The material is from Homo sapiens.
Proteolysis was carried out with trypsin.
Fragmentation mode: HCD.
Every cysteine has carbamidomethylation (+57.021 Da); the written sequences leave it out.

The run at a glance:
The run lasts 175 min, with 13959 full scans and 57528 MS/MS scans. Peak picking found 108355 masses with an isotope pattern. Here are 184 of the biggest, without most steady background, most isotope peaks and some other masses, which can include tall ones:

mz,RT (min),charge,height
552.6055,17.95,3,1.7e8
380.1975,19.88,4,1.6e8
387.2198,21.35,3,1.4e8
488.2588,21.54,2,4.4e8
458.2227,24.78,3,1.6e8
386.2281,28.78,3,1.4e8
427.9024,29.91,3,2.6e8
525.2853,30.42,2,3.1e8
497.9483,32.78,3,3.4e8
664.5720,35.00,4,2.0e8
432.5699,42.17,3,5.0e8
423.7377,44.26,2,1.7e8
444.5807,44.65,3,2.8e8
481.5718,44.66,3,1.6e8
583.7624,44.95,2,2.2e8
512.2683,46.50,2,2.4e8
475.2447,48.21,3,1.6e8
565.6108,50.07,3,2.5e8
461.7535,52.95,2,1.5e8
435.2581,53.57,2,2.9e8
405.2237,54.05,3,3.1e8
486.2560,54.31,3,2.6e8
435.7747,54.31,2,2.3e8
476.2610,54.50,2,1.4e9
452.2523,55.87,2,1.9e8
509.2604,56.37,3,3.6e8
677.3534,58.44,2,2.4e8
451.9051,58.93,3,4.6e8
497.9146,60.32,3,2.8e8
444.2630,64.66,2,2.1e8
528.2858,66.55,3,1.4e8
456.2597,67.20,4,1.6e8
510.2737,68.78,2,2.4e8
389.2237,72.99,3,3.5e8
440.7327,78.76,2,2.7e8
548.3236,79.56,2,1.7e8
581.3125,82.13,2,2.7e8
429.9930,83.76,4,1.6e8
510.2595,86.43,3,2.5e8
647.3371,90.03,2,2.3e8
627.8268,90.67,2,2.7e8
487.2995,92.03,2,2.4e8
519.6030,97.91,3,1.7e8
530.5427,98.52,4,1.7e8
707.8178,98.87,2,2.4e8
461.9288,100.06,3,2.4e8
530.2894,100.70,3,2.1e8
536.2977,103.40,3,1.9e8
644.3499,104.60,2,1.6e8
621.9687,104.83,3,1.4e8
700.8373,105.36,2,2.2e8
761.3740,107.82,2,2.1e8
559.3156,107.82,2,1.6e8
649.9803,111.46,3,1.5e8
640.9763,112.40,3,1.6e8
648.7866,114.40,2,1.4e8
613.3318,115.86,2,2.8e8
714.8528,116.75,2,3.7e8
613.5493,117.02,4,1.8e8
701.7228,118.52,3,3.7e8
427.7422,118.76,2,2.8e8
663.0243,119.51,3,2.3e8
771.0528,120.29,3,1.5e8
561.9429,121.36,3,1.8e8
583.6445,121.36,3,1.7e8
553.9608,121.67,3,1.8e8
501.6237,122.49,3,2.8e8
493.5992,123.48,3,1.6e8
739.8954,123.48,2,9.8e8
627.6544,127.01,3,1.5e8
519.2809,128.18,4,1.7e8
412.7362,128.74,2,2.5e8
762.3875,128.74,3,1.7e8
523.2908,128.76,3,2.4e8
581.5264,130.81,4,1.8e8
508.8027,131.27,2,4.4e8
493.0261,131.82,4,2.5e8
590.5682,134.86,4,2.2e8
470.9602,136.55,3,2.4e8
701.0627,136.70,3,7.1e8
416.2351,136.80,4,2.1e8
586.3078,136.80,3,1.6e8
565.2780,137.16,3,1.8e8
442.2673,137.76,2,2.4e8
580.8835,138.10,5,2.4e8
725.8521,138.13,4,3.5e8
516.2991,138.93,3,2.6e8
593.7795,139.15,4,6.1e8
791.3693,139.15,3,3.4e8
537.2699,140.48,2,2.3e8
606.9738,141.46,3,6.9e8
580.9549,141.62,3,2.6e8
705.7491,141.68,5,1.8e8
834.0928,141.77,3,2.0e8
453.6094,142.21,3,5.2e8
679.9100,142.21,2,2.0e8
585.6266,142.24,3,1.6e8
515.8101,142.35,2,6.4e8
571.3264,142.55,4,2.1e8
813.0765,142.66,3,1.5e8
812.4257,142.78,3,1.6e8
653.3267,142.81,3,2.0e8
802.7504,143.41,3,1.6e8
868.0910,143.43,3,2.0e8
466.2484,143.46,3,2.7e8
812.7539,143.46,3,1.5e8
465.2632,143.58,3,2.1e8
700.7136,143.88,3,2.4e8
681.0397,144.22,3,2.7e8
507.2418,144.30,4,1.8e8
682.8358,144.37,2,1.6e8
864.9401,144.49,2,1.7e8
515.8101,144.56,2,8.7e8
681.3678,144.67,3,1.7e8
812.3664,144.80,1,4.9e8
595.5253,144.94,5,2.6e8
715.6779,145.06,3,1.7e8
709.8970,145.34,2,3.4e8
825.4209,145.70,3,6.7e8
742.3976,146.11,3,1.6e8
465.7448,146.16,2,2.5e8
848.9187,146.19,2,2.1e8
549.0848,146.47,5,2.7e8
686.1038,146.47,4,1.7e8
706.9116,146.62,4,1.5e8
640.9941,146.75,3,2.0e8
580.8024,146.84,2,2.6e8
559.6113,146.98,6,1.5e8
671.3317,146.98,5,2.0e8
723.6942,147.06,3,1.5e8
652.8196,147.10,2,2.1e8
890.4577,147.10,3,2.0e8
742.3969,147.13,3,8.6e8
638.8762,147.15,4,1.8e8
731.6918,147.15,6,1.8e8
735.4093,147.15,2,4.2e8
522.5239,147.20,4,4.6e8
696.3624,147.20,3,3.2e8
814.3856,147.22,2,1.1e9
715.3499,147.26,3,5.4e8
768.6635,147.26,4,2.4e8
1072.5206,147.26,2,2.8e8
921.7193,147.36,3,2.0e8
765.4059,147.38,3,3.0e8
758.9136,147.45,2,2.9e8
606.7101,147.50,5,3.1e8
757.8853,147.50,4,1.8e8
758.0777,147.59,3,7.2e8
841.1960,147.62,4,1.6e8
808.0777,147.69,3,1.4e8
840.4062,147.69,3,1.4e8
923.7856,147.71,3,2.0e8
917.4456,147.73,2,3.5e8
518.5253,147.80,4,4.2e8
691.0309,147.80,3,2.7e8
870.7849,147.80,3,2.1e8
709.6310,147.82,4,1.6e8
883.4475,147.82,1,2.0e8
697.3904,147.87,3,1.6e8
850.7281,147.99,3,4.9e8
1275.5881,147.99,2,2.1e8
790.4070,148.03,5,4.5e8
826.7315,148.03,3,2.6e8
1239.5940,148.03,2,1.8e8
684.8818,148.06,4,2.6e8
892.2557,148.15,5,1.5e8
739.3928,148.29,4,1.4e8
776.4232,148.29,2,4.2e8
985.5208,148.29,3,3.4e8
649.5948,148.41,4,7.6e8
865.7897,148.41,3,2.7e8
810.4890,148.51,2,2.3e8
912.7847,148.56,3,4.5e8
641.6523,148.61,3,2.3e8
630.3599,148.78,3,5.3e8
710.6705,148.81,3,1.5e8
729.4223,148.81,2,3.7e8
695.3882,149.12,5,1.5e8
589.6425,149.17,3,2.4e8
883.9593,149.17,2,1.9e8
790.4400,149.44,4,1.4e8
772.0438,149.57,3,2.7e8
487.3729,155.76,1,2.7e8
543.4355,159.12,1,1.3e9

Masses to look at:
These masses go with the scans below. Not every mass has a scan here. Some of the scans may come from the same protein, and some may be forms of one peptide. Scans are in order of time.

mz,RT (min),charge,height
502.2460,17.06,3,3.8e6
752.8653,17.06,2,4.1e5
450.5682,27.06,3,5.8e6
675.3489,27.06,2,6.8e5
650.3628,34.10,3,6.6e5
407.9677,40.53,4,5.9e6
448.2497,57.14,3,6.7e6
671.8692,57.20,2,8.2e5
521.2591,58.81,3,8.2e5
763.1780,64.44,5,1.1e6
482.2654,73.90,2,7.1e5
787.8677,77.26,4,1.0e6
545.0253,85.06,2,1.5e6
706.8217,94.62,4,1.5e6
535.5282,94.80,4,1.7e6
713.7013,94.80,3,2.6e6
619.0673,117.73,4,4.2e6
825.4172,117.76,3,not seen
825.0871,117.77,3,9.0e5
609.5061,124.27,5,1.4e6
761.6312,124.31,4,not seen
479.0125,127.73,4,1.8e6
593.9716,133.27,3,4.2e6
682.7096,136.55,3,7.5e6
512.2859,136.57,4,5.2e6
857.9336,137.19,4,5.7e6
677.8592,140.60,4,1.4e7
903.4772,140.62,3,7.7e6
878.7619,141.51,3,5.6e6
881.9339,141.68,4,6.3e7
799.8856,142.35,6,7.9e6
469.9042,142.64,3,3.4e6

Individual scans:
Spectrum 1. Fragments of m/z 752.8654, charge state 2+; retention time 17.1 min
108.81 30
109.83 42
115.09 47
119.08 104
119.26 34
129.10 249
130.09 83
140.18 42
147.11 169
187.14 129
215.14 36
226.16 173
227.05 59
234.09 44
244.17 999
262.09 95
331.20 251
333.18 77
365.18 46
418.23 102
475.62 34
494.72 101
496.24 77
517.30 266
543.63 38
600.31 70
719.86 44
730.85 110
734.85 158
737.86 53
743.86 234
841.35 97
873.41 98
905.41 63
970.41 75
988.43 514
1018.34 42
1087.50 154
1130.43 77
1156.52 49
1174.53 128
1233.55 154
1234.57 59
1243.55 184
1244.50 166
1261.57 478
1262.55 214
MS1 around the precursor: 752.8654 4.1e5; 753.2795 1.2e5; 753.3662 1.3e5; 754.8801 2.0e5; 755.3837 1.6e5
Explained peaks:
y1	147.11
y2	244.17
y3	331.20
y4	418.23
y5	517.30
y9	905.41
b2	215.14
b5	600.31
b8	873.41
b9	988.43
b9++	494.72
b10	1087.50
b11	1174.53
b12	1261.57
y1-H2O	129.10
y1-NH3	130.09
y2-H2O	226.16
b9-H2O	970.41
b11-H2O	1156.52
b12-H2O	1243.55
a2	187.14
prec-H2O++	743.86
Sequence: TINRDSGEDVSSPK
Assignment confidence: 99%
From: von Willebrand factor A domain-containing protein 8 (VWA8, A3KMH1)

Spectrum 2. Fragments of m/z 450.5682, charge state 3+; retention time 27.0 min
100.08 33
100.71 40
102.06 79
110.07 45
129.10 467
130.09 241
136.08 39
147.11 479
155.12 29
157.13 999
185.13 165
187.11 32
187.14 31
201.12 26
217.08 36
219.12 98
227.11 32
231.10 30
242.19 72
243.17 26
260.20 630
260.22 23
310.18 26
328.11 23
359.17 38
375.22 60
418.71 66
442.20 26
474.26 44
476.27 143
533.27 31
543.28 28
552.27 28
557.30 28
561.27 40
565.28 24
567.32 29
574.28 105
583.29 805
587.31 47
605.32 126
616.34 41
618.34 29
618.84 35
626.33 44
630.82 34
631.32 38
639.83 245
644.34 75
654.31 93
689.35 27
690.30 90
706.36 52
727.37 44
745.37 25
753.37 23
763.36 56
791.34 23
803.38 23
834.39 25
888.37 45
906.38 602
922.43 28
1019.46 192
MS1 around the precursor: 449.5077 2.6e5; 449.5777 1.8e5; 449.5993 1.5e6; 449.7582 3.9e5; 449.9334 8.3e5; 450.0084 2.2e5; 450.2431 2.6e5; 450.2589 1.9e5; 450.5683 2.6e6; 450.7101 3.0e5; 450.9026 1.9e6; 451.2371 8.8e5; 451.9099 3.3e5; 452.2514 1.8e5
Explained peaks:
y1	147.11
y2	260.20
y3	375.22
y4	476.27
y5	605.32
y6	706.36
y10++	583.29
y11++	639.83
b2	185.13
b5	543.28
b6	644.34
y1-H2O	129.10
y1-NH3	130.09
y2-H2O	242.19
y2-NH3	243.17
y5-H2O	587.31
y10-H2O++	574.28
y11-H2O++	630.82
y11-NH3++	631.32
b6-H2O	626.33
b7-H2O	727.37
a2	157.13
a6	616.34
int. LS	201.12
int. DT	217.08
int. TE	231.10
int. SRD	359.17
Imm-E	102.06
Sequence: ALSRDTTETDLK
Assignment confidence: 99%
From: von Willebrand factor A domain-containing protein 8 (VWA8, A3KMH1)

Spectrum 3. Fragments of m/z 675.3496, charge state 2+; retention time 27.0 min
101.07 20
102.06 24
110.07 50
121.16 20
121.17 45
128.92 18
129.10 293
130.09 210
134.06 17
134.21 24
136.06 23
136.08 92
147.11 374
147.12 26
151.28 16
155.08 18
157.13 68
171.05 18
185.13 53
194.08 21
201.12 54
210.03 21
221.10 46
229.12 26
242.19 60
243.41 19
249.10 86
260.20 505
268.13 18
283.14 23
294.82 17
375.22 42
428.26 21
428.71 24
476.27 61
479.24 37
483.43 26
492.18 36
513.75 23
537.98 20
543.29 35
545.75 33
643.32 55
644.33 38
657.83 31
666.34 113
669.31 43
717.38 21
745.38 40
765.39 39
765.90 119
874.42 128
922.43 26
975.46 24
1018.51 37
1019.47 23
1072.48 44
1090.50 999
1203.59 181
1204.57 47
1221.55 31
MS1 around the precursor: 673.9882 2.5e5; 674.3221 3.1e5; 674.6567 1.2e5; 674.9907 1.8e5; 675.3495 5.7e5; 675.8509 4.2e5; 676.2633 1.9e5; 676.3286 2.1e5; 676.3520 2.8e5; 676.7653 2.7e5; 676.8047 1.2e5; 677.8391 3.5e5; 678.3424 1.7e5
Same neutral mass as scan 2, in a different charge state and at about the same time. Shared peaks include that scan's b2, b5, b6, y1, y2, y3 and y4.
Explained peaks:
y1	147.11
y2	260.20
y3	375.22
y4	476.27
y8	922.43
b2	185.13
b4	428.26
b5	543.29
b6	644.33
b7	745.38
b8	874.42
b9	975.46
b10	1090.50
b10++	545.75
b11	1203.59
y1-H2O	129.10
y1-NH3	130.09
y2-H2O	242.19
b8-H2O++	428.71
b9-H2O++	479.24
b10-H2O	1072.48
a2	157.13
prec-H2O++	666.34
int. LS	201.12
int. DL	229.12
Imm-E	102.06
Sequence: ALSRDTTETDLK
Assignment confidence: 99%
From: von Willebrand factor A domain-containing protein 8 (VWA8, A3KMH1)

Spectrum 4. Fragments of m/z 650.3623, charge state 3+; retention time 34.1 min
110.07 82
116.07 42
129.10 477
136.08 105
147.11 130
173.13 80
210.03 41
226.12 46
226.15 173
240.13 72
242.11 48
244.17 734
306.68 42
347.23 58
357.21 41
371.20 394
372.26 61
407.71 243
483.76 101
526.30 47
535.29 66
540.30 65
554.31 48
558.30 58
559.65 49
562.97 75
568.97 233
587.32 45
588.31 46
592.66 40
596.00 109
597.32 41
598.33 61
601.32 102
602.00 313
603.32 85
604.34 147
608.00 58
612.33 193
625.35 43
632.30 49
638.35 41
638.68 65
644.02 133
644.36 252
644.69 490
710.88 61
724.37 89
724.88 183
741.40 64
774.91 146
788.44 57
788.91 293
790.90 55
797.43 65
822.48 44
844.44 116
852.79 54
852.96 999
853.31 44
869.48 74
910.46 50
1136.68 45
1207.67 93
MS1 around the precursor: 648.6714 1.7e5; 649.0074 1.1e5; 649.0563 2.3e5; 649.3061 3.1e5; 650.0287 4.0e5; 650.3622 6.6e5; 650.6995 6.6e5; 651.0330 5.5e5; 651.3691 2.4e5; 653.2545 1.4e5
Explained peaks:
y1	147.11
y2	244.17
y3	372.26
y8	869.48
y11	1207.67
y11++	604.34
b5++	306.68
b6	741.40
b6++	371.20
b8++	483.76
b9++	540.30
b11++	612.33
b13++	724.88
b14++	788.91
b15++	852.96
y1-H2O	129.10
y2-H2O	226.15
b6-NH3	724.37
b11-H2O++	603.32
b15-NH3++	844.44
prec-H2O+++	644.02
prec-NH3+++	644.36
int. PQ	226.12
int. GSP	242.11
prec-NH3+++ 13C	644.69
Sequence: RRGELEPQLGSPQQKPK via the M+1 peak
Assignment confidence: 99%
From: von Willebrand factor A domain-containing protein 8 (VWA8, A3KMH1)

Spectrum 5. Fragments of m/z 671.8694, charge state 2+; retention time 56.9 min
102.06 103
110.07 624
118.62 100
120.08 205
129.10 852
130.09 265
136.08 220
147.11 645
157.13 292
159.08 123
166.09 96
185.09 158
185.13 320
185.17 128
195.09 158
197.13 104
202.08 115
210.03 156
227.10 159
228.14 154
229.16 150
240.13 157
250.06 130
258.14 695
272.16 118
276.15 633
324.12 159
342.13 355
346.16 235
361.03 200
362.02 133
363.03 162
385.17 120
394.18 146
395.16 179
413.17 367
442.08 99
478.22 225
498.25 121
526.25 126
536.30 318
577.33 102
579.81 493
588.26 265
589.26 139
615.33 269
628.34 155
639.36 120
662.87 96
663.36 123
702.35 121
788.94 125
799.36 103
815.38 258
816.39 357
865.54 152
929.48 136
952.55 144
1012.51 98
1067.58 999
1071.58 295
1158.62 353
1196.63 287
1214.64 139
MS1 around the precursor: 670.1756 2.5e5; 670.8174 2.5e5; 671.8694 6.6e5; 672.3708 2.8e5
Explained peaks:
y1	147.11
y2	276.15
y4	478.22
y9	1071.58
y9++	536.30
y10	1158.62
y10++	579.81
y11++	615.33
b2	185.13
b3	272.16
b6	639.36
b8	865.54
b9	952.55
b10	1067.58
b11	1196.63
y1-H2O	129.10
y1-NH3	130.09
y2-H2O	258.14
a2	157.13
prec-H2O++	662.87
prec-NH3++	663.36
int. AS	159.08
int. SP	185.09
Imm-E	102.06
Sequence: IASPNRILSDEK
Assignment confidence: 99%
From: von Willebrand factor A domain-containing protein 8 (VWA8, A3KMH1)

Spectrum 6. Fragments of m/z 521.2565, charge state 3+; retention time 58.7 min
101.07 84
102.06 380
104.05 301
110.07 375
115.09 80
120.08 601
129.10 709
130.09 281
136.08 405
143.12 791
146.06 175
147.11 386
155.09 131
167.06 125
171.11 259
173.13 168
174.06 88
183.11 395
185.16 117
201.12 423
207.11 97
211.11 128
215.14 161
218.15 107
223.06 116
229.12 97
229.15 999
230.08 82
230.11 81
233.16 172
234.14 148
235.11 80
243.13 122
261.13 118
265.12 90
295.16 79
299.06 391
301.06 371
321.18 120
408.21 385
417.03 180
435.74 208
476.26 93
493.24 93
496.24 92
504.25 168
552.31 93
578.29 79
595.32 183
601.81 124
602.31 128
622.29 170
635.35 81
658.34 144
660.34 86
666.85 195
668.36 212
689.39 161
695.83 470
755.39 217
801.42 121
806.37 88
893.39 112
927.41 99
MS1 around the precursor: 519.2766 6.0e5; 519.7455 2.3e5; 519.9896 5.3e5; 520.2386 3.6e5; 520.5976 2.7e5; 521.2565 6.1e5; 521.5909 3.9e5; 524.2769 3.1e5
Explained peaks:
y1	147.11
y2	234.14
y3	321.18
y4	408.21
y6	668.36
y7	755.39
y12++	695.83
b2	171.11
b8	893.39
y1-H2O	129.10
y1-NH3	130.09
a2	143.12
Imm-M	104.05
Imm-F	120.08
Sequence: AVMRCSTSFISSSK via the M+1 peak
Assignment confidence: 99%
From: E3 ubiquitin-protein ligase UBR1 (UBR1, Q8IWV7)

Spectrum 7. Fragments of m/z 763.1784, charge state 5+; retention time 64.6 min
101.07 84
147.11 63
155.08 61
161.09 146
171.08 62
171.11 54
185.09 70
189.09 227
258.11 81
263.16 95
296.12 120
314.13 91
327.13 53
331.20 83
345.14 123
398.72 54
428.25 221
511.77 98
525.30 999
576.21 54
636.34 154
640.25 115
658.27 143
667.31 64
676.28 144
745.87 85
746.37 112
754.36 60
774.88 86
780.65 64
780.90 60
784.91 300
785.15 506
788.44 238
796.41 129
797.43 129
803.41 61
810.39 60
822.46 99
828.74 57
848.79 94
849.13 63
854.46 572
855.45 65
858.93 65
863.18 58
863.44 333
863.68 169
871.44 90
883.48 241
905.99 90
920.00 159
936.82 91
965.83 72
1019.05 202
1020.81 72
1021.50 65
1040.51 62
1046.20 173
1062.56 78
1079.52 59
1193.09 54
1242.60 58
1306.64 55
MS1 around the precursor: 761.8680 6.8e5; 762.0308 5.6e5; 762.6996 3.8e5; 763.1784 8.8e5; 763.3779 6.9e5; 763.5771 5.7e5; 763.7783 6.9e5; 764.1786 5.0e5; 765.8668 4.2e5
Explained peaks: nothing assigned
Sequence: not identified

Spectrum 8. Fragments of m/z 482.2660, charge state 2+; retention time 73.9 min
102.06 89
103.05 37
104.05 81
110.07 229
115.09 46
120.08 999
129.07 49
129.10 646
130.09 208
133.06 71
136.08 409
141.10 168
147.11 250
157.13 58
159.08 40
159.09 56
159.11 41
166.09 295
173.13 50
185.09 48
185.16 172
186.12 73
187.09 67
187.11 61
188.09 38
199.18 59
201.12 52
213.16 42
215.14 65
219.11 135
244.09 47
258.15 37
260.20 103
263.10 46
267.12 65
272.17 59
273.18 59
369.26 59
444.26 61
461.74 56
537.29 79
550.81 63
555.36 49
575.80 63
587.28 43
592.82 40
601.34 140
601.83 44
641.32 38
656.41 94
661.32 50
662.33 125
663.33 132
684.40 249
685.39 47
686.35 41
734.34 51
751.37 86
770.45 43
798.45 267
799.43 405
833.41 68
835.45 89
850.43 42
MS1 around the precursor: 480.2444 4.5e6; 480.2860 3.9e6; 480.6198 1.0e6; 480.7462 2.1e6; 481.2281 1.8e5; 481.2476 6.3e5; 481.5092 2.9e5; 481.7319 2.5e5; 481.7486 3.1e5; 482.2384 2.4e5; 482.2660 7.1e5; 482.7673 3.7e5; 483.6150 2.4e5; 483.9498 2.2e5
Explained peaks:
y1	166.09
y6	751.37
y7	850.43
b2	213.16
b3	369.26
b5	555.36
b6	684.40
b7	798.45
y2-NH3	263.10
y6-NH3	734.34
y7-NH3	833.41
a2	185.16
a6	656.41
a7	770.45
Imm-E	102.06
Imm-F	120.08
Sequence: IVRVSENF
Assignment confidence: 99%
From: von Willebrand factor A domain-containing protein 8 (VWA8, A3KMH1)

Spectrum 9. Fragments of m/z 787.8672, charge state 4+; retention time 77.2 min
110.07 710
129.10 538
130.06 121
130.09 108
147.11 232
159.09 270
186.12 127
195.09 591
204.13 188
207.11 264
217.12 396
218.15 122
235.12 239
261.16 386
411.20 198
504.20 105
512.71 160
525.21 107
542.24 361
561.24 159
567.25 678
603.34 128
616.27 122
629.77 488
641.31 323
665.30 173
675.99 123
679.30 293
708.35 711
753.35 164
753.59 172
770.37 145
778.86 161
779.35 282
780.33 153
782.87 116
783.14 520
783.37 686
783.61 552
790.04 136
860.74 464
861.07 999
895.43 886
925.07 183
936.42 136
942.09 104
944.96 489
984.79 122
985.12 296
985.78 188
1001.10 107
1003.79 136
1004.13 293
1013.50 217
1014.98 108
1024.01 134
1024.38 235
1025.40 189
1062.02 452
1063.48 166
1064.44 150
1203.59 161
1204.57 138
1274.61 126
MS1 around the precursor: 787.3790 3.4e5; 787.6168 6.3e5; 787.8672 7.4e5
Explained peaks:
y1	147.11
y2	204.13
y3	261.16
y7	603.34
y14	1203.59
y20++	895.43
y21++	944.96
y22++	1013.50
y22+++	675.99
y23++	1062.02
y23+++	708.35
y25+++	790.04
y27+++	860.74
y29+++	942.09
y30+++	984.79
y31+++	1003.79
b2	195.09
b5	567.25
b7	779.35
b9++	512.71
b10++	561.24
b11++	629.77
b12++	679.30
b28+++	925.07
y1-H2O	129.10
y1-NH3	130.09
y2-H2O	186.12
b9-NH3++	504.20
prec-H2O++++	782.87
Imm-H	110.07
Imm-W	159.09
y27+++ 13C	861.07
y30+++ 13C	985.12
Sequence: HGKEDPDNMPHVGGNTWAGGTGGRDTAGLGGK via the M+2 peak
Assignment confidence: 90%
From: von Willebrand factor A domain-containing protein 8 (VWA8, A3KMH1)

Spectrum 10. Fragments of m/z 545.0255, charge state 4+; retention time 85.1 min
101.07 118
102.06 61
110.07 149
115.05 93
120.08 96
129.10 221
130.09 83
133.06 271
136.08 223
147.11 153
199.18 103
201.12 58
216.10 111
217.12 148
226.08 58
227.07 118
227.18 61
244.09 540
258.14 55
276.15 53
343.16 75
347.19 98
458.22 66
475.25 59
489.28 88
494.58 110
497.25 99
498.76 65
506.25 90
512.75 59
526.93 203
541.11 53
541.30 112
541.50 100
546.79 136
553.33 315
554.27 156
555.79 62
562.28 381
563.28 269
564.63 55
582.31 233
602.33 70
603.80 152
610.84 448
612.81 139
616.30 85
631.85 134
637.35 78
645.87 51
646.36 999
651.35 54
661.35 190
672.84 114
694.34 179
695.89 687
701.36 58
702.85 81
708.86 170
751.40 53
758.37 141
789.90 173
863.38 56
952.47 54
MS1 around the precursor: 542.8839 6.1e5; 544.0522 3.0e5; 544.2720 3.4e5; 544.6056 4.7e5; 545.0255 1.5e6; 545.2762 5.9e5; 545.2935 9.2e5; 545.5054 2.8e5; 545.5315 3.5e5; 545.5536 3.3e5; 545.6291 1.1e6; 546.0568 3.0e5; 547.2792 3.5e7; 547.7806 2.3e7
Explained peaks:
y1	147.11
y2	276.15
y3	347.19
y4	475.25
y5	562.28
y6	661.35
y8	952.47
b2	115.05
b10++	512.75
b11++	563.28
b12++	612.81
b13++	694.34
b14++	758.37
y1-H2O	129.10
y1-NH3	130.09
y2-H2O	258.14
y4-NH3	458.22
b11-H2O++	554.27
b12-H2O++	603.80
int. DAG	244.09
Imm-Q	101.07
Imm-E	102.06
Imm-H	110.07
Imm-Y	136.08
Sequence: GGPYRLDAGHTVYQVSQAEK via the M+1 peak
Assignment confidence: 99%
From: von Willebrand factor A domain-containing protein 8 (VWA8, A3KMH1)

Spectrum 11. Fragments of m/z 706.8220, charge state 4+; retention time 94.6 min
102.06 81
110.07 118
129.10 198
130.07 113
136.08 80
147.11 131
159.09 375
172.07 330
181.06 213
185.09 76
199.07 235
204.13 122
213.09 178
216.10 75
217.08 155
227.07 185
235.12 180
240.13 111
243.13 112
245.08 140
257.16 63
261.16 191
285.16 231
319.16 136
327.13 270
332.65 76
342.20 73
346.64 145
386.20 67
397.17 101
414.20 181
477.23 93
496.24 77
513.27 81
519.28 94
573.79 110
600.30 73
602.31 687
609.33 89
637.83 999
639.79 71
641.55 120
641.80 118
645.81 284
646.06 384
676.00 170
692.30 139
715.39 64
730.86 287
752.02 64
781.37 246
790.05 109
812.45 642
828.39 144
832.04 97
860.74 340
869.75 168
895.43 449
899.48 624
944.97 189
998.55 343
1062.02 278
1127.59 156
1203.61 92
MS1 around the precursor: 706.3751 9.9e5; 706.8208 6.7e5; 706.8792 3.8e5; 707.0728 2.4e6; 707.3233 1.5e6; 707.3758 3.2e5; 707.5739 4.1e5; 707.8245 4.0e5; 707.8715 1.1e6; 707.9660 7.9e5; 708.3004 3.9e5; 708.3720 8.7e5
Explained peaks:
y1	147.11
y2	204.13
y3	261.16
y13++	573.79
y14	1203.61
y14++	602.31
y15++	637.83
y16++	730.86
y20++	895.43
y21++	944.97
y22+++	676.00
y23++	1062.02
y24+++	752.02
y25+++	790.05
y26+++	828.39
y27+++	860.74
y27++++	645.81
b2	245.08
y1-H2O	129.10
b2-H2O	227.07
a1	102.06
a2	217.08
int. GN	172.07
int. DP-CO	185.09
int. DP	213.09
int. NT	216.10
int. PH	235.12
int. GLGG	285.16
int. PDN	327.13
Imm-H	110.07
Imm-W	159.09
y27++++ 13C	646.06
Sequence: EDPDNMPHVGGNTWAGGTGGRDTAGLGGK
Assignment confidence: 99%
From: von Willebrand factor A domain-containing protein 8 (VWA8, A3KMH1)

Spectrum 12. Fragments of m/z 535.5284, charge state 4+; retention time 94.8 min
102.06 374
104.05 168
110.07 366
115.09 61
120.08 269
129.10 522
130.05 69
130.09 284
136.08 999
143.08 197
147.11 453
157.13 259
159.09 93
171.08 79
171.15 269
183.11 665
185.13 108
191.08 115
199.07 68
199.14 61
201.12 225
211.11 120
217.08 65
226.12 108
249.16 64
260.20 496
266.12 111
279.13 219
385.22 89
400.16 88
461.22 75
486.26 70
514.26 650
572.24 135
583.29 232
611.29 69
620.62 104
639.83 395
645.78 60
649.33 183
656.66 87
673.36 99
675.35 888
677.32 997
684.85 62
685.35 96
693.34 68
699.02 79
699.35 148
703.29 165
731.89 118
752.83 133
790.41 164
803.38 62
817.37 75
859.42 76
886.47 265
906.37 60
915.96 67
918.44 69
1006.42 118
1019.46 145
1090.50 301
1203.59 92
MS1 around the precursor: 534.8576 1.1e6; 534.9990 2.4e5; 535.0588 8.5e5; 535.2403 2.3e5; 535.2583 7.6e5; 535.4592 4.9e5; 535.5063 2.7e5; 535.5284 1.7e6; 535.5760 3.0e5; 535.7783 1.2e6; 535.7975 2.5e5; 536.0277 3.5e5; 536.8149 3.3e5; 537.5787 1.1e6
Relative to scan 2, the neutral mass is about 789.40 Da heavier. The peaks in common include scan 2's y1, y2, y10++ and y11++.
Explained peaks:
y1	147.11
y2	260.20
y10++	583.29
y11++	639.83
y12++	675.35
y13++	731.89
b3	385.22
b4	514.26
b5	677.32
b6	790.41
y1-H2O	129.10
y1-NH3	130.09
a4	486.26
a5	649.33
int. IA-CO	157.13
int. LS-H2O	183.11
int. IA	185.13
int. DT-H2O	199.07
int. LS	201.12
int. DT	217.08
Imm-E	102.06
Imm-Y	136.08
Sequence: REVEYIALSRDTTETDLK
Assignment confidence: 90%
From: von Willebrand factor A domain-containing protein 8 (VWA8, A3KMH1)

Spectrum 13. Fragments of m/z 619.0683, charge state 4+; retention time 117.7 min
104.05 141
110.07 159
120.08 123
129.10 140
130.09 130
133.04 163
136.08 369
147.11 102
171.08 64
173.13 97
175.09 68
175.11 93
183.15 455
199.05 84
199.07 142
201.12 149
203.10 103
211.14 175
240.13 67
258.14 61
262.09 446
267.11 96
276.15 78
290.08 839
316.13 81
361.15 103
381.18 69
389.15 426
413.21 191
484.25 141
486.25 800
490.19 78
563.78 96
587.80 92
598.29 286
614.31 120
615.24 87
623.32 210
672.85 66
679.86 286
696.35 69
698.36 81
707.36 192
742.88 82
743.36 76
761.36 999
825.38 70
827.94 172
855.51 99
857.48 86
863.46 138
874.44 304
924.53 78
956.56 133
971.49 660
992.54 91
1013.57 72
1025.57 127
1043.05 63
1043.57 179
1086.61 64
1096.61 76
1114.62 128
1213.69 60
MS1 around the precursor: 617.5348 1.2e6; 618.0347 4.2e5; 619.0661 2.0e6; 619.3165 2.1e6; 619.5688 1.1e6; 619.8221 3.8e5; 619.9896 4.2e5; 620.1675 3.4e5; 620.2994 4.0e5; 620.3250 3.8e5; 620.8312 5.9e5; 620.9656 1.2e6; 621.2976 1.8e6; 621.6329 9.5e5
Explained peaks:
y1	147.11
y2	276.15
y3	413.21
y4	484.25
y5	598.29
y6	761.36
y6++	381.18
y7	874.44
y8	971.49
y8++	486.25
y19++	992.54
y20++	1043.05
b2	290.08
b3	389.15
b4	490.19
b11++	587.80
b12++	623.32
b13++	672.85
y1-H2O	129.10
y1-NH3	130.09
y2-H2O	258.14
b12-H2O++	614.31
b14-H2O++	707.36
b15-H2O++	742.88
a1	133.04
a2	262.09
a3	361.15
int. VT-CO	173.13
int. PI-CO	183.15
int. VT	201.12
int. PI	211.14
int. HE	267.11
int. PIYNAH	696.35
Imm-H	110.07
Imm-Y	136.08
Sequence: CEVTSGTLRIGAVSAPIYNAHEK
Assignment confidence: 99%
From: von Willebrand factor A domain-containing protein 8 (VWA8, A3KMH1)

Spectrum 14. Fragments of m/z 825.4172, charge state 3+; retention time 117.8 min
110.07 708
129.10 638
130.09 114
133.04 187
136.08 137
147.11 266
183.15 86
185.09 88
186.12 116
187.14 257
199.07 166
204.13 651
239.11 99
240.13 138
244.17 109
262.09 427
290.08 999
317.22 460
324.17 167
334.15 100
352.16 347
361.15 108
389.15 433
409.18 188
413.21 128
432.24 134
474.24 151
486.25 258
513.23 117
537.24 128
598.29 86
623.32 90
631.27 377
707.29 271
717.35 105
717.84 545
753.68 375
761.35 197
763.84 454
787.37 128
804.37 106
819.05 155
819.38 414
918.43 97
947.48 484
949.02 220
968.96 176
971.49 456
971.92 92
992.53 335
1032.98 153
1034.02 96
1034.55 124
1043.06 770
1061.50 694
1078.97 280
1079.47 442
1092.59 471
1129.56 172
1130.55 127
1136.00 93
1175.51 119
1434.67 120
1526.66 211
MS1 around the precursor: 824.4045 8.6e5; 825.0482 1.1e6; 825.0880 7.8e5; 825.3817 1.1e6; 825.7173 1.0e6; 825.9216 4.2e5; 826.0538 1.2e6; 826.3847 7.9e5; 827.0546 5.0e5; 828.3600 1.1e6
Explained peaks:
y1	147.11
y3	413.21
y5	598.29
y6	761.35
y8	971.49
y8++	486.25
y10	1129.56
y18++	949.02
y19++	992.53
y20++	1043.06
y21++	1092.59
b2	290.08
b3	389.15
b12++	623.32
y1-H2O	129.10
y1-NH3	130.09
y20-NH3++	1034.55
a1	133.04
a2	262.09
a3	361.15
Imm-H	110.07
Imm-Y	136.08
Sequence: CEVTSGTLRIGAVSAPIYNAHEK via the M+1 peak
Assignment confidence: 90%
From: von Willebrand factor A domain-containing protein 8 (VWA8, A3KMH1)

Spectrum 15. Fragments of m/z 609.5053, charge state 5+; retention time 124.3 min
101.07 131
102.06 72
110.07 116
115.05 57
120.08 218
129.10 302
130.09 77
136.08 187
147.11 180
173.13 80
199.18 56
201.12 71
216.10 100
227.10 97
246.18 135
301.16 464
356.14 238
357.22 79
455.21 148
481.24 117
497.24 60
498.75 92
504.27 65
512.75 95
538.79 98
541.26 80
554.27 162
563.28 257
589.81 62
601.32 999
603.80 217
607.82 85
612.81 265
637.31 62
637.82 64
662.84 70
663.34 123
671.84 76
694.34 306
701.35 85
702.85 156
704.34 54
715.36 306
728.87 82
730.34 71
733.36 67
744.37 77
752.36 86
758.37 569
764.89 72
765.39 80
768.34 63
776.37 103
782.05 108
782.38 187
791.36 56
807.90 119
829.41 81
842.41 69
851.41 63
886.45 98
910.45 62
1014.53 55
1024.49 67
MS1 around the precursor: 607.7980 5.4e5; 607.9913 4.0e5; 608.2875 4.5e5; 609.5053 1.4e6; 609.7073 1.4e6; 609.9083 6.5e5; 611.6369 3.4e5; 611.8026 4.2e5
Explained peaks:
y1	147.11
y2	246.18
y4	504.27
y5	601.32
y5++	301.16
y8	886.45
y9	1014.53
y11++	607.82
y12++	671.84
y13++	715.36
y14++	764.89
y16++	910.45
b2	115.05
b10	1024.49
b10++	512.75
b11++	563.28
b12++	612.81
b13++	694.34
b14++	758.37
b15++	807.90
b16++	851.41
b22+++	782.05
y1-H2O	129.10
y1-NH3	130.09
y3-H2O	357.22
y12-H2O++	662.84
y12-NH3++	663.34
b11-H2O++	554.27
b12-H2O++	603.80
b16-H2O++	842.41
int. TV-CO	173.13
int. TV	201.12
int. SQ	216.10
int. PE	227.10
int. PEE	356.14
int. VPEE	455.21
Imm-Q	101.07
Imm-E	102.06
Imm-H	110.07
Imm-Y	136.08
y14++ 13C	765.39
b22+++ 13C	782.38
Sequence: GGPYRLDAGHTVYQVSQAEKDAVPEEVK
Assignment confidence: 99%
From: von Willebrand factor A domain-containing protein 8 (VWA8, A3KMH1)

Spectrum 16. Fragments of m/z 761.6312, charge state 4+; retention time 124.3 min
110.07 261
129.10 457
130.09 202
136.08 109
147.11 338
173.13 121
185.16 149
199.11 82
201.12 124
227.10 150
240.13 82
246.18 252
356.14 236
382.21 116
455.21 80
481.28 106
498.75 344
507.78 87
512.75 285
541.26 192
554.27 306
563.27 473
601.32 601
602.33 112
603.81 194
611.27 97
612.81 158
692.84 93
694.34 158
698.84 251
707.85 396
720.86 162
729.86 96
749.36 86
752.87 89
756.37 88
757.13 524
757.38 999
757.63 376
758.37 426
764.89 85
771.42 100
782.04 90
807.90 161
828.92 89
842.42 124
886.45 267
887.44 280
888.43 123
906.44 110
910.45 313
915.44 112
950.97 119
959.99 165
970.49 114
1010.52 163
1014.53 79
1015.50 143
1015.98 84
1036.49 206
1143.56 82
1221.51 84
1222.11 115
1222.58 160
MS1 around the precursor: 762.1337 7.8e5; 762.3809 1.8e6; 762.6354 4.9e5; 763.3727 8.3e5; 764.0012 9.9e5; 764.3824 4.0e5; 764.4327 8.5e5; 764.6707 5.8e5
Same neutral mass as scan 15, in a different charge state and at about the same time. Shared peaks include scan 15's b22+++, y1, y2, y5, y8, y9, y14++ and y16++.
Explained peaks:
y1	147.11
y2	246.18
y5	601.32
y7	771.42
y8	886.45
y9	1014.53
y9++	507.78
y14++	764.89
y15++	828.92
y16++	910.45
y17++	959.99
y18++	1010.52
b9	887.44
b10++	512.75
b11++	563.27
b12++	612.81
b13++	694.34
b14++	758.37
b15++	807.90
b17++	915.44
b18++	950.97
b19++	1015.50
b22+++	782.04
b23++	1222.11
y1-H2O	129.10
y1-NH3	130.09
y14-NH3++	756.37
b11-H2O++	554.27
b12-H2O++	603.81
b14-H2O++	749.36
b16-H2O++	842.42
b17-H2O++	906.44
prec-H2O++++	757.13
prec-NH3++++	757.38
int. TV-CO	173.13
int. PE-CO	199.11
int. TV	201.12
int. PE	227.10
int. PEE	356.14
int. VPEE	455.21
Imm-H	110.07
Imm-Y	136.08
prec-NH3++++ 13C	757.63
Sequence: GGPYRLDAGHTVYQVSQAEKDAVPEEVK
Assignment confidence: 99%
From: von Willebrand factor A domain-containing protein 8 (VWA8, A3KMH1)

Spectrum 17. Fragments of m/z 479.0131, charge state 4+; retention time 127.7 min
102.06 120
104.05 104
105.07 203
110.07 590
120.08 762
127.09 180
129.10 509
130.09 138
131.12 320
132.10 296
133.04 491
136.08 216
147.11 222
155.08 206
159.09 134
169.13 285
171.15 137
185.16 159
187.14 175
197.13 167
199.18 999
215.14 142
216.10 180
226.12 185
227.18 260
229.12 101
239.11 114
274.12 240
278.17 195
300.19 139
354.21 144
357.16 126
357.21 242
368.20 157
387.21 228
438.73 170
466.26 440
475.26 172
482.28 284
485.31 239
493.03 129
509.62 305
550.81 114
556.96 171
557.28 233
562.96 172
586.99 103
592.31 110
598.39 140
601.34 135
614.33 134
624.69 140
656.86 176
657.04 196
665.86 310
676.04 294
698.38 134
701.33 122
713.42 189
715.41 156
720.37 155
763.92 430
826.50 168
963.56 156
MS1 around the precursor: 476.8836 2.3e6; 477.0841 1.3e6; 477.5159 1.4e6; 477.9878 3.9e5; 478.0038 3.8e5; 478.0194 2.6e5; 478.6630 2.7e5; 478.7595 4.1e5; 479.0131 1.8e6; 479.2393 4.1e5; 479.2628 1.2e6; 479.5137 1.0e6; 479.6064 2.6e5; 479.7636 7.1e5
Explained peaks:
y1	132.10
y3	300.19
y4	357.21
y5	485.31
y6	598.39
y7	713.42
y8	826.50
y9	963.56
y9++	482.28
y10++	550.81
y11++	601.34
y12++	665.86
y14++	763.92
y14+++	509.62
y15+++	562.96
b2	227.18
b3	387.21
y12-H2O++	656.86
a2	199.18
int. GPA	226.12
int. KGPA	354.21
int. CPV	357.16
int. PVETHH	701.33
Imm-E	102.06
Imm-H	110.07
Imm-C(cam)	133.04
Sequence: LLCPVETHHIDIKGPAL
Assignment confidence: 99%
From: von Willebrand factor A domain-containing protein 8 (VWA8, A3KMH1)

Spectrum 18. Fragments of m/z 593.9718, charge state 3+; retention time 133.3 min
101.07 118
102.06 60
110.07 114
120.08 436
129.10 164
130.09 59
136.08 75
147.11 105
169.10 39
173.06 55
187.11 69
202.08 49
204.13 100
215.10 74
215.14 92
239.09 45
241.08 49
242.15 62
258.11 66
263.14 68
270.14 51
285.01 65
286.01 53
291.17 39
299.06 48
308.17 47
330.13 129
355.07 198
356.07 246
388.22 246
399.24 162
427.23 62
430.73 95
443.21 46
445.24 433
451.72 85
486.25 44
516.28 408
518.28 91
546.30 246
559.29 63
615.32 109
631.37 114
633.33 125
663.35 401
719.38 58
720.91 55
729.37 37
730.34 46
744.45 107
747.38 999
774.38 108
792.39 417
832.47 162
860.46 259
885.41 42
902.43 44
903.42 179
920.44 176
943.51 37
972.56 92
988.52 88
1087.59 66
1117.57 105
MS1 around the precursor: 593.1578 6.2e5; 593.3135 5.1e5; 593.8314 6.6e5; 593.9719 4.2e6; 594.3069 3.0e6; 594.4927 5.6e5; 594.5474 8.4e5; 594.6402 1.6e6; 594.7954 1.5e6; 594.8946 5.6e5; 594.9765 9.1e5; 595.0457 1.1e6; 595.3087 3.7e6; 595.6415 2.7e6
Explained peaks:
y1	147.11
y2	204.13
y3	291.17
y4	388.22
y5	445.24
y6	516.28
y7	663.35
y8	792.39
y9	920.44
b3	399.24
b4	546.30
b5	633.33
b6	747.38
b7	860.46
b7++	430.73
b8	988.52
b9	1117.57
b9++	559.29
y1-H2O	129.10
y1-NH3	130.09
y2-NH3	187.11
y5-H2O	427.23
y8-H2O	774.38
y9-NH3	903.42
y9-H2O++	451.72
b5-H2O	615.32
b5-H2O++	308.17
b6-H2O	729.37
b8-NH3++	486.25
a6	719.38
a7	832.47
int. SN	202.08
int. LQ	242.15
int. QE	258.11
Imm-Q	101.07
Imm-E	102.06
Imm-F	120.08
Sequence: RELFSNLQEFAGPSGK
Assignment confidence: 99%
From: Thiol S-methyltransferase TMT1A (TMT1A, Q9H8H3)

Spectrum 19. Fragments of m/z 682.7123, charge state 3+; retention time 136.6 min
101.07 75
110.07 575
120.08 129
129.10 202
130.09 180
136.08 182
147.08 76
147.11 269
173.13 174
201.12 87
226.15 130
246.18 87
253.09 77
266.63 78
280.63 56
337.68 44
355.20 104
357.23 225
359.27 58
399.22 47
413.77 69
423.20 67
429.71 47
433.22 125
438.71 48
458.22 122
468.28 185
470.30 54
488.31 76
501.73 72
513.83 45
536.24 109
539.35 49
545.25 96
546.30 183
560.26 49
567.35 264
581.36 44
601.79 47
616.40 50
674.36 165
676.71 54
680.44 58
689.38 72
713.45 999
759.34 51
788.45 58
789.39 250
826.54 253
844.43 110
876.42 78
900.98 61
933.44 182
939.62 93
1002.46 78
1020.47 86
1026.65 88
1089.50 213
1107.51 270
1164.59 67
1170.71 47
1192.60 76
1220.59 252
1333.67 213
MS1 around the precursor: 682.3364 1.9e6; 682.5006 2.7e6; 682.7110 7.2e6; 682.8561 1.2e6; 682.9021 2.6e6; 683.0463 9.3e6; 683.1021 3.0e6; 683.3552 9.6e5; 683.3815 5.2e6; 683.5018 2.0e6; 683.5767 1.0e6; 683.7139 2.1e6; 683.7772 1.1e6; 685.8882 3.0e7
Explained peaks:
y1	147.11
y2	246.18
y3	359.27
y4	488.31
y5	616.40
y6	713.45
y6++	357.23
y7	826.54
y7++	413.77
y8	939.62
y9	1026.65
y9++	513.83
y11	1170.71
b3	433.22
b4	546.30
b5	674.36
b5++	337.68
b6	789.39
b7	876.42
b7++	438.71
b8	933.44
b9	1020.47
b10	1107.51
b11	1220.59
b12	1333.67
b15++	844.43
b16++	900.98
y1-H2O	129.10
y1-NH3	130.09
y4-H2O	470.30
b7-H2O++	429.71
b8-H2O++	458.22
b9-H2O	1002.46
b9-H2O++	501.73
b10-H2O	1089.50
b10-H2O++	545.25
b11-H2O++	601.79
a11	1192.60
prec-H2O+++	676.71
int. SL-CO	173.13
int. SL	201.12
int. PK	226.15
int. PKE	355.20
int. LPKE	468.28
int. PKEIV	567.35
Imm-Q	101.07
Imm-F	120.08
Sequence: RFELQDSGSSLLPKEIVK
Assignment confidence: 99%
From: von Willebrand factor A domain-containing protein 8 (VWA8, A3KMH1)

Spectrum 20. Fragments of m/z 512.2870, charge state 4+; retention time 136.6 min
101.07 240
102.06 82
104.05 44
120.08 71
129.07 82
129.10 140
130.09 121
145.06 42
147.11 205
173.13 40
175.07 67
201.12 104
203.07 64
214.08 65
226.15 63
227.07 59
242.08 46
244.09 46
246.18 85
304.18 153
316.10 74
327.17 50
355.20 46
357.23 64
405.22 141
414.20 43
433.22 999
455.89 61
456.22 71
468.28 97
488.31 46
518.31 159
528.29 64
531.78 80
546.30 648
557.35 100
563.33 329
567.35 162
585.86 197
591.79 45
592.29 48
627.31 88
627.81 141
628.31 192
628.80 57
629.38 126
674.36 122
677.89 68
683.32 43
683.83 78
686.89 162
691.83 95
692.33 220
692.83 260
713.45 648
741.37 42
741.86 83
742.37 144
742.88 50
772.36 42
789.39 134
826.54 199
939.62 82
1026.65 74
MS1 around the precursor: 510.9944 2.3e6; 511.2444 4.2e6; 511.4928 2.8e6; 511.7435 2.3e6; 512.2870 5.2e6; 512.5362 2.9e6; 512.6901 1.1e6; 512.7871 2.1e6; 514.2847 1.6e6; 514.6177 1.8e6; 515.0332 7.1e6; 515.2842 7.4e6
Same neutral mass as scan 19, in a different charge state and at about the same time. The peaks in common include that scan's y1, y2, y4, y6, y6++, y7, y8 and y9.
Explained peaks:
y1	147.11
y2	246.18
y4	488.31
y6	713.45
y6++	357.23
y7	826.54
y8	939.62
y9	1026.65
y10++	557.35
y11++	585.86
y12++	629.38
y13++	686.89
b2	304.18
b3	433.22
b4	546.30
b5	674.36
b6	789.39
y1-H2O	129.10
y1-NH3	130.09
b4-H2O	528.29
b6-NH3	772.36
a3	405.22
a4	518.31
int. SG	145.06
int. SL-CO	173.13
int. SS	175.07
int. SL	201.12
int. DS	203.07
int. PK	226.15
int. QD	244.09
int. PKE	355.20
int. LPKE	468.28
int. PKEIV	567.35
Imm-Q	101.07
Imm-E	102.06
Imm-F	120.08
Sequence: RFELQDSGSSLLPKEIVK
Assignment confidence: 99%
From: von Willebrand factor A domain-containing protein 8 (VWA8, A3KMH1)

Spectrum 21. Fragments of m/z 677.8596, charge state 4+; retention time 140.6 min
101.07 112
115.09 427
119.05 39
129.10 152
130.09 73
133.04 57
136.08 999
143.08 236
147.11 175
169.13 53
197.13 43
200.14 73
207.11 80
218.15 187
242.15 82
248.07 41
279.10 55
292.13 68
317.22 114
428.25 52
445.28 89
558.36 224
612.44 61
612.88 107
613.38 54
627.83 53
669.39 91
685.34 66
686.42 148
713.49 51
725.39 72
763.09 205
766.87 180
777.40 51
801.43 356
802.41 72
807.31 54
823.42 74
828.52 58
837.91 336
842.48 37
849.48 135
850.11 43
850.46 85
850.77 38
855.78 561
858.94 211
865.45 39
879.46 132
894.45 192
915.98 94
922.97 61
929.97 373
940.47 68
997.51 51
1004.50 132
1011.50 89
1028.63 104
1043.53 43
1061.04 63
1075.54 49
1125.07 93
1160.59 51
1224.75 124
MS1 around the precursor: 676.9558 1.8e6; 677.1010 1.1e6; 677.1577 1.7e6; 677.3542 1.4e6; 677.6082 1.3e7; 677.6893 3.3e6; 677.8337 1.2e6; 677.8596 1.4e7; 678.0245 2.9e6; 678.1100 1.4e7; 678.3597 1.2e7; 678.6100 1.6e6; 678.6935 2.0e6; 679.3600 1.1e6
Explained peaks:
y1	147.11
y2	218.15
y3	317.22
y4	445.28
y5	558.36
y6	686.42
y7	849.48
y19+++	725.39
y20+++	763.09
y21+++	801.43
y22+++	855.78
y23+++	879.46
b2	143.08
b15++	837.91
b16++	894.45
b17++	929.97
b18++	1011.50
b19++	1075.54
y1-H2O	129.10
y1-NH3	130.09
y2-H2O	200.14
y4-NH3	428.25
y6-NH3	669.39
a2	115.09
int. QL	242.15
int. YD	279.10
int. YQ	292.13
Imm-Q	101.07
Imm-Y	136.08
Sequence: AAYDIEVNTRRAQADLAYQLQVAK via the M+1 peak
Assignment confidence: 99%
From: Flotillin-1 (FLOT1, O75955)

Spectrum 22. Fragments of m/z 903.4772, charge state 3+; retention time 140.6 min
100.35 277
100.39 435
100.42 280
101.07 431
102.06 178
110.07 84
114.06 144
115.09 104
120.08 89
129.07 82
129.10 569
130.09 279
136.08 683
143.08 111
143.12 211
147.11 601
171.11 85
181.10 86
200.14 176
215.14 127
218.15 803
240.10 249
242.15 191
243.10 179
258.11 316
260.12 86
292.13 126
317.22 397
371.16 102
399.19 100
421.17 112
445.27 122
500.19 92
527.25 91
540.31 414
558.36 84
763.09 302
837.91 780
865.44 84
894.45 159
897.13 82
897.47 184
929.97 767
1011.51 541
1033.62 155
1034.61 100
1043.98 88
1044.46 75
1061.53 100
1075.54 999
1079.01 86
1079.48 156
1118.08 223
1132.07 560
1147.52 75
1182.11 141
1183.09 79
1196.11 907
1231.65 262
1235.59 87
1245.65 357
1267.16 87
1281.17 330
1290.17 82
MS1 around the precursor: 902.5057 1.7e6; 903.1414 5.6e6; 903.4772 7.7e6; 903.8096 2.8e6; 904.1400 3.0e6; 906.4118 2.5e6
Explained peaks:
y1	147.11
y2	218.15
y3	317.22
y4	445.27
y5	558.36
b2	143.08
b4	421.17
b15++	837.91
b16++	894.45
b17++	929.97
b18++	1011.51
b19++	1075.54
b20++	1132.07
b21++	1196.11
b22++	1245.65
b23++	1281.17
y1-H2O	129.10
y1-NH3	130.09
y2-H2O	200.14
a2	115.09
prec-H2O+++	897.13
prec-NH3+++	897.47
int. VA-CO	143.12
int. VA	171.11
int. QL	242.15
int. YQ	292.13
Imm-Q	101.07
Imm-E	102.06
Imm-Y	136.08
Sequence: AAYDIEVNTRRAQADLAYQLQVAK via the M+1 peak
Assignment confidence: 90%
From: Flotillin-1 (FLOT1, O75955)

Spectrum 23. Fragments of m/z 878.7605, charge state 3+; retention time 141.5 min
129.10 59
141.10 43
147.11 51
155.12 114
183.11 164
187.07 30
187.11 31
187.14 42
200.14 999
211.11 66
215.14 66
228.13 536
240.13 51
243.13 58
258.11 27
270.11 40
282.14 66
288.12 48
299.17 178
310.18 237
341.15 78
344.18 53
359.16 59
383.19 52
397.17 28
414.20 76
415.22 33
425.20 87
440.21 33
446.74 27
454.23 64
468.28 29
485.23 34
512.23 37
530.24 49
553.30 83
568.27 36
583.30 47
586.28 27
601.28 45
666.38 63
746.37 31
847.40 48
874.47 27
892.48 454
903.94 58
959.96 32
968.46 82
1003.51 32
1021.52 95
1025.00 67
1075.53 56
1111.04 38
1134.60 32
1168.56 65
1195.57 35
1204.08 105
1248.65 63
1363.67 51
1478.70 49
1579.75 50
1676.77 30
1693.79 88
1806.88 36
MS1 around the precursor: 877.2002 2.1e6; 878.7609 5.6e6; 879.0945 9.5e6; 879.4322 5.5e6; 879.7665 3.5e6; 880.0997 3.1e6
Explained peaks:
y1	147.11
y2	310.18
y3	425.20
y4	553.30
y5	666.38
y7	892.48
y7++	446.74
y8	1021.52
y9	1134.60
y10	1248.65
y11	1363.67
y12	1478.70
y13	1579.75
y14	1693.79
y14++	847.40
y15	1806.88
y15++	903.94
y16++	968.46
y17++	1025.00
y18++	1075.53
y19++	1111.04
y20++	1168.56
y21++	1204.08
b2	228.13
b3	299.17
b4	414.20
b5	485.23
b6	586.28
y1-H2O	129.10
y7-H2O	874.47
y8-H2O	1003.51
y14-NH3	1676.77
y16-NH3++	959.96
y21-NH3++	1195.57
b2-NH3	211.11
b3-NH3	282.14
b4-NH3	397.17
b6-H2O	568.27
a2	200.14
int. AD	187.07
int. TI-CO	187.14
int. TI	215.14
int. IE	243.13
int. ADA	258.11
int. DAT-H2O	270.11
int. DAT	288.12
int. TIE	344.18
int. ADAT	359.16
int. ATIE	415.22
int. NLEP	454.23
int. PELK	468.28
int. PELKDY	746.37
Sequence: NLADATIEINTDDNLEPELKDYK
Assignment confidence: 99%
From: von Willebrand factor A domain-containing protein 8 (VWA8, A3KMH1)

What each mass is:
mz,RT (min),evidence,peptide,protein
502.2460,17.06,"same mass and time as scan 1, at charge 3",TINRDSGEDVSSPK,VWA8
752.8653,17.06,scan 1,TINRDSGEDVSSPK,VWA8
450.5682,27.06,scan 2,ALSRDTTETDLK,VWA8
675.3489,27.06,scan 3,ALSRDTTETDLK,VWA8
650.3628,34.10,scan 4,RRGELEPQLGSPQQKPK via the M+1 peak,VWA8
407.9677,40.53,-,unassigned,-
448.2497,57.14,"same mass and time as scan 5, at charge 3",IASPNRILSDEK,VWA8
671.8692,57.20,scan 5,IASPNRILSDEK,VWA8
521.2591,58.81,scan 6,AVMRCSTSFISSSK via the M+1 peak,UBR1
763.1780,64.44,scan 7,unassigned,-
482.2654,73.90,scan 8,IVRVSENF,VWA8
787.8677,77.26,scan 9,HGKEDPDNMPHVGGNTWAGGTGGRDTAGLGGK via the M+2 peak,VWA8
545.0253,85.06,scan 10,GGPYRLDAGHTVYQVSQAEK via the M+1 peak,VWA8
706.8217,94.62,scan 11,EDPDNMPHVGGNTWAGGTGGRDTAGLGGK,VWA8
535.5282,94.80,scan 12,REVEYIALSRDTTETDLK,VWA8
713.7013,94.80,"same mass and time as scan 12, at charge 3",REVEYIALSRDTTETDLK,VWA8
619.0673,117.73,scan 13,CEVTSGTLRIGAVSAPIYNAHEK,VWA8
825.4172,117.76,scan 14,CEVTSGTLRIGAVSAPIYNAHEK via the M+1 peak,VWA8
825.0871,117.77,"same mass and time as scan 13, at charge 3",CEVTSGTLRIGAVSAPIYNAHEK,VWA8
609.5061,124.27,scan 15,GGPYRLDAGHTVYQVSQAEKDAVPEEVK,VWA8
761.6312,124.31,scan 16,GGPYRLDAGHTVYQVSQAEKDAVPEEVK,VWA8
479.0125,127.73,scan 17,LLCPVETHHIDIKGPAL,VWA8
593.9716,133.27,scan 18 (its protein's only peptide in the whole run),RELFSNLQEFAGPSGK,TMT1A (rests on one peptide)
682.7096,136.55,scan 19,RFELQDSGSSLLPKEIVK,VWA8
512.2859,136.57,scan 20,RFELQDSGSSLLPKEIVK,VWA8
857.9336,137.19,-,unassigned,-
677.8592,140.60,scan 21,AAYDIEVNTRRAQADLAYQLQVAK via the M+1 peak,FLOT1
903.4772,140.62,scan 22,AAYDIEVNTRRAQADLAYQLQVAK via the M+1 peak,FLOT1
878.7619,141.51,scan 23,NLADATIEINTDDNLEPELKDYK,VWA8
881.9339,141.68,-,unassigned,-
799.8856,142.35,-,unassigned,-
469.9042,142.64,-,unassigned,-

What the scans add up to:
- Scans 1, 2, 3, 4, 5, 8, 9, 10, 11, 12, 13, 14, 15, 16, 17, 19, 20 and 23: 14 peptides of von Willebrand factor A domain-containing protein 8 (VWA8, A3KMH1). These scans cover residues 129-146, 229-236, 361-378, 701-746, 1063-1079, 1353-1364, 1539-1612 and 1697-1713 of its 1905 residues.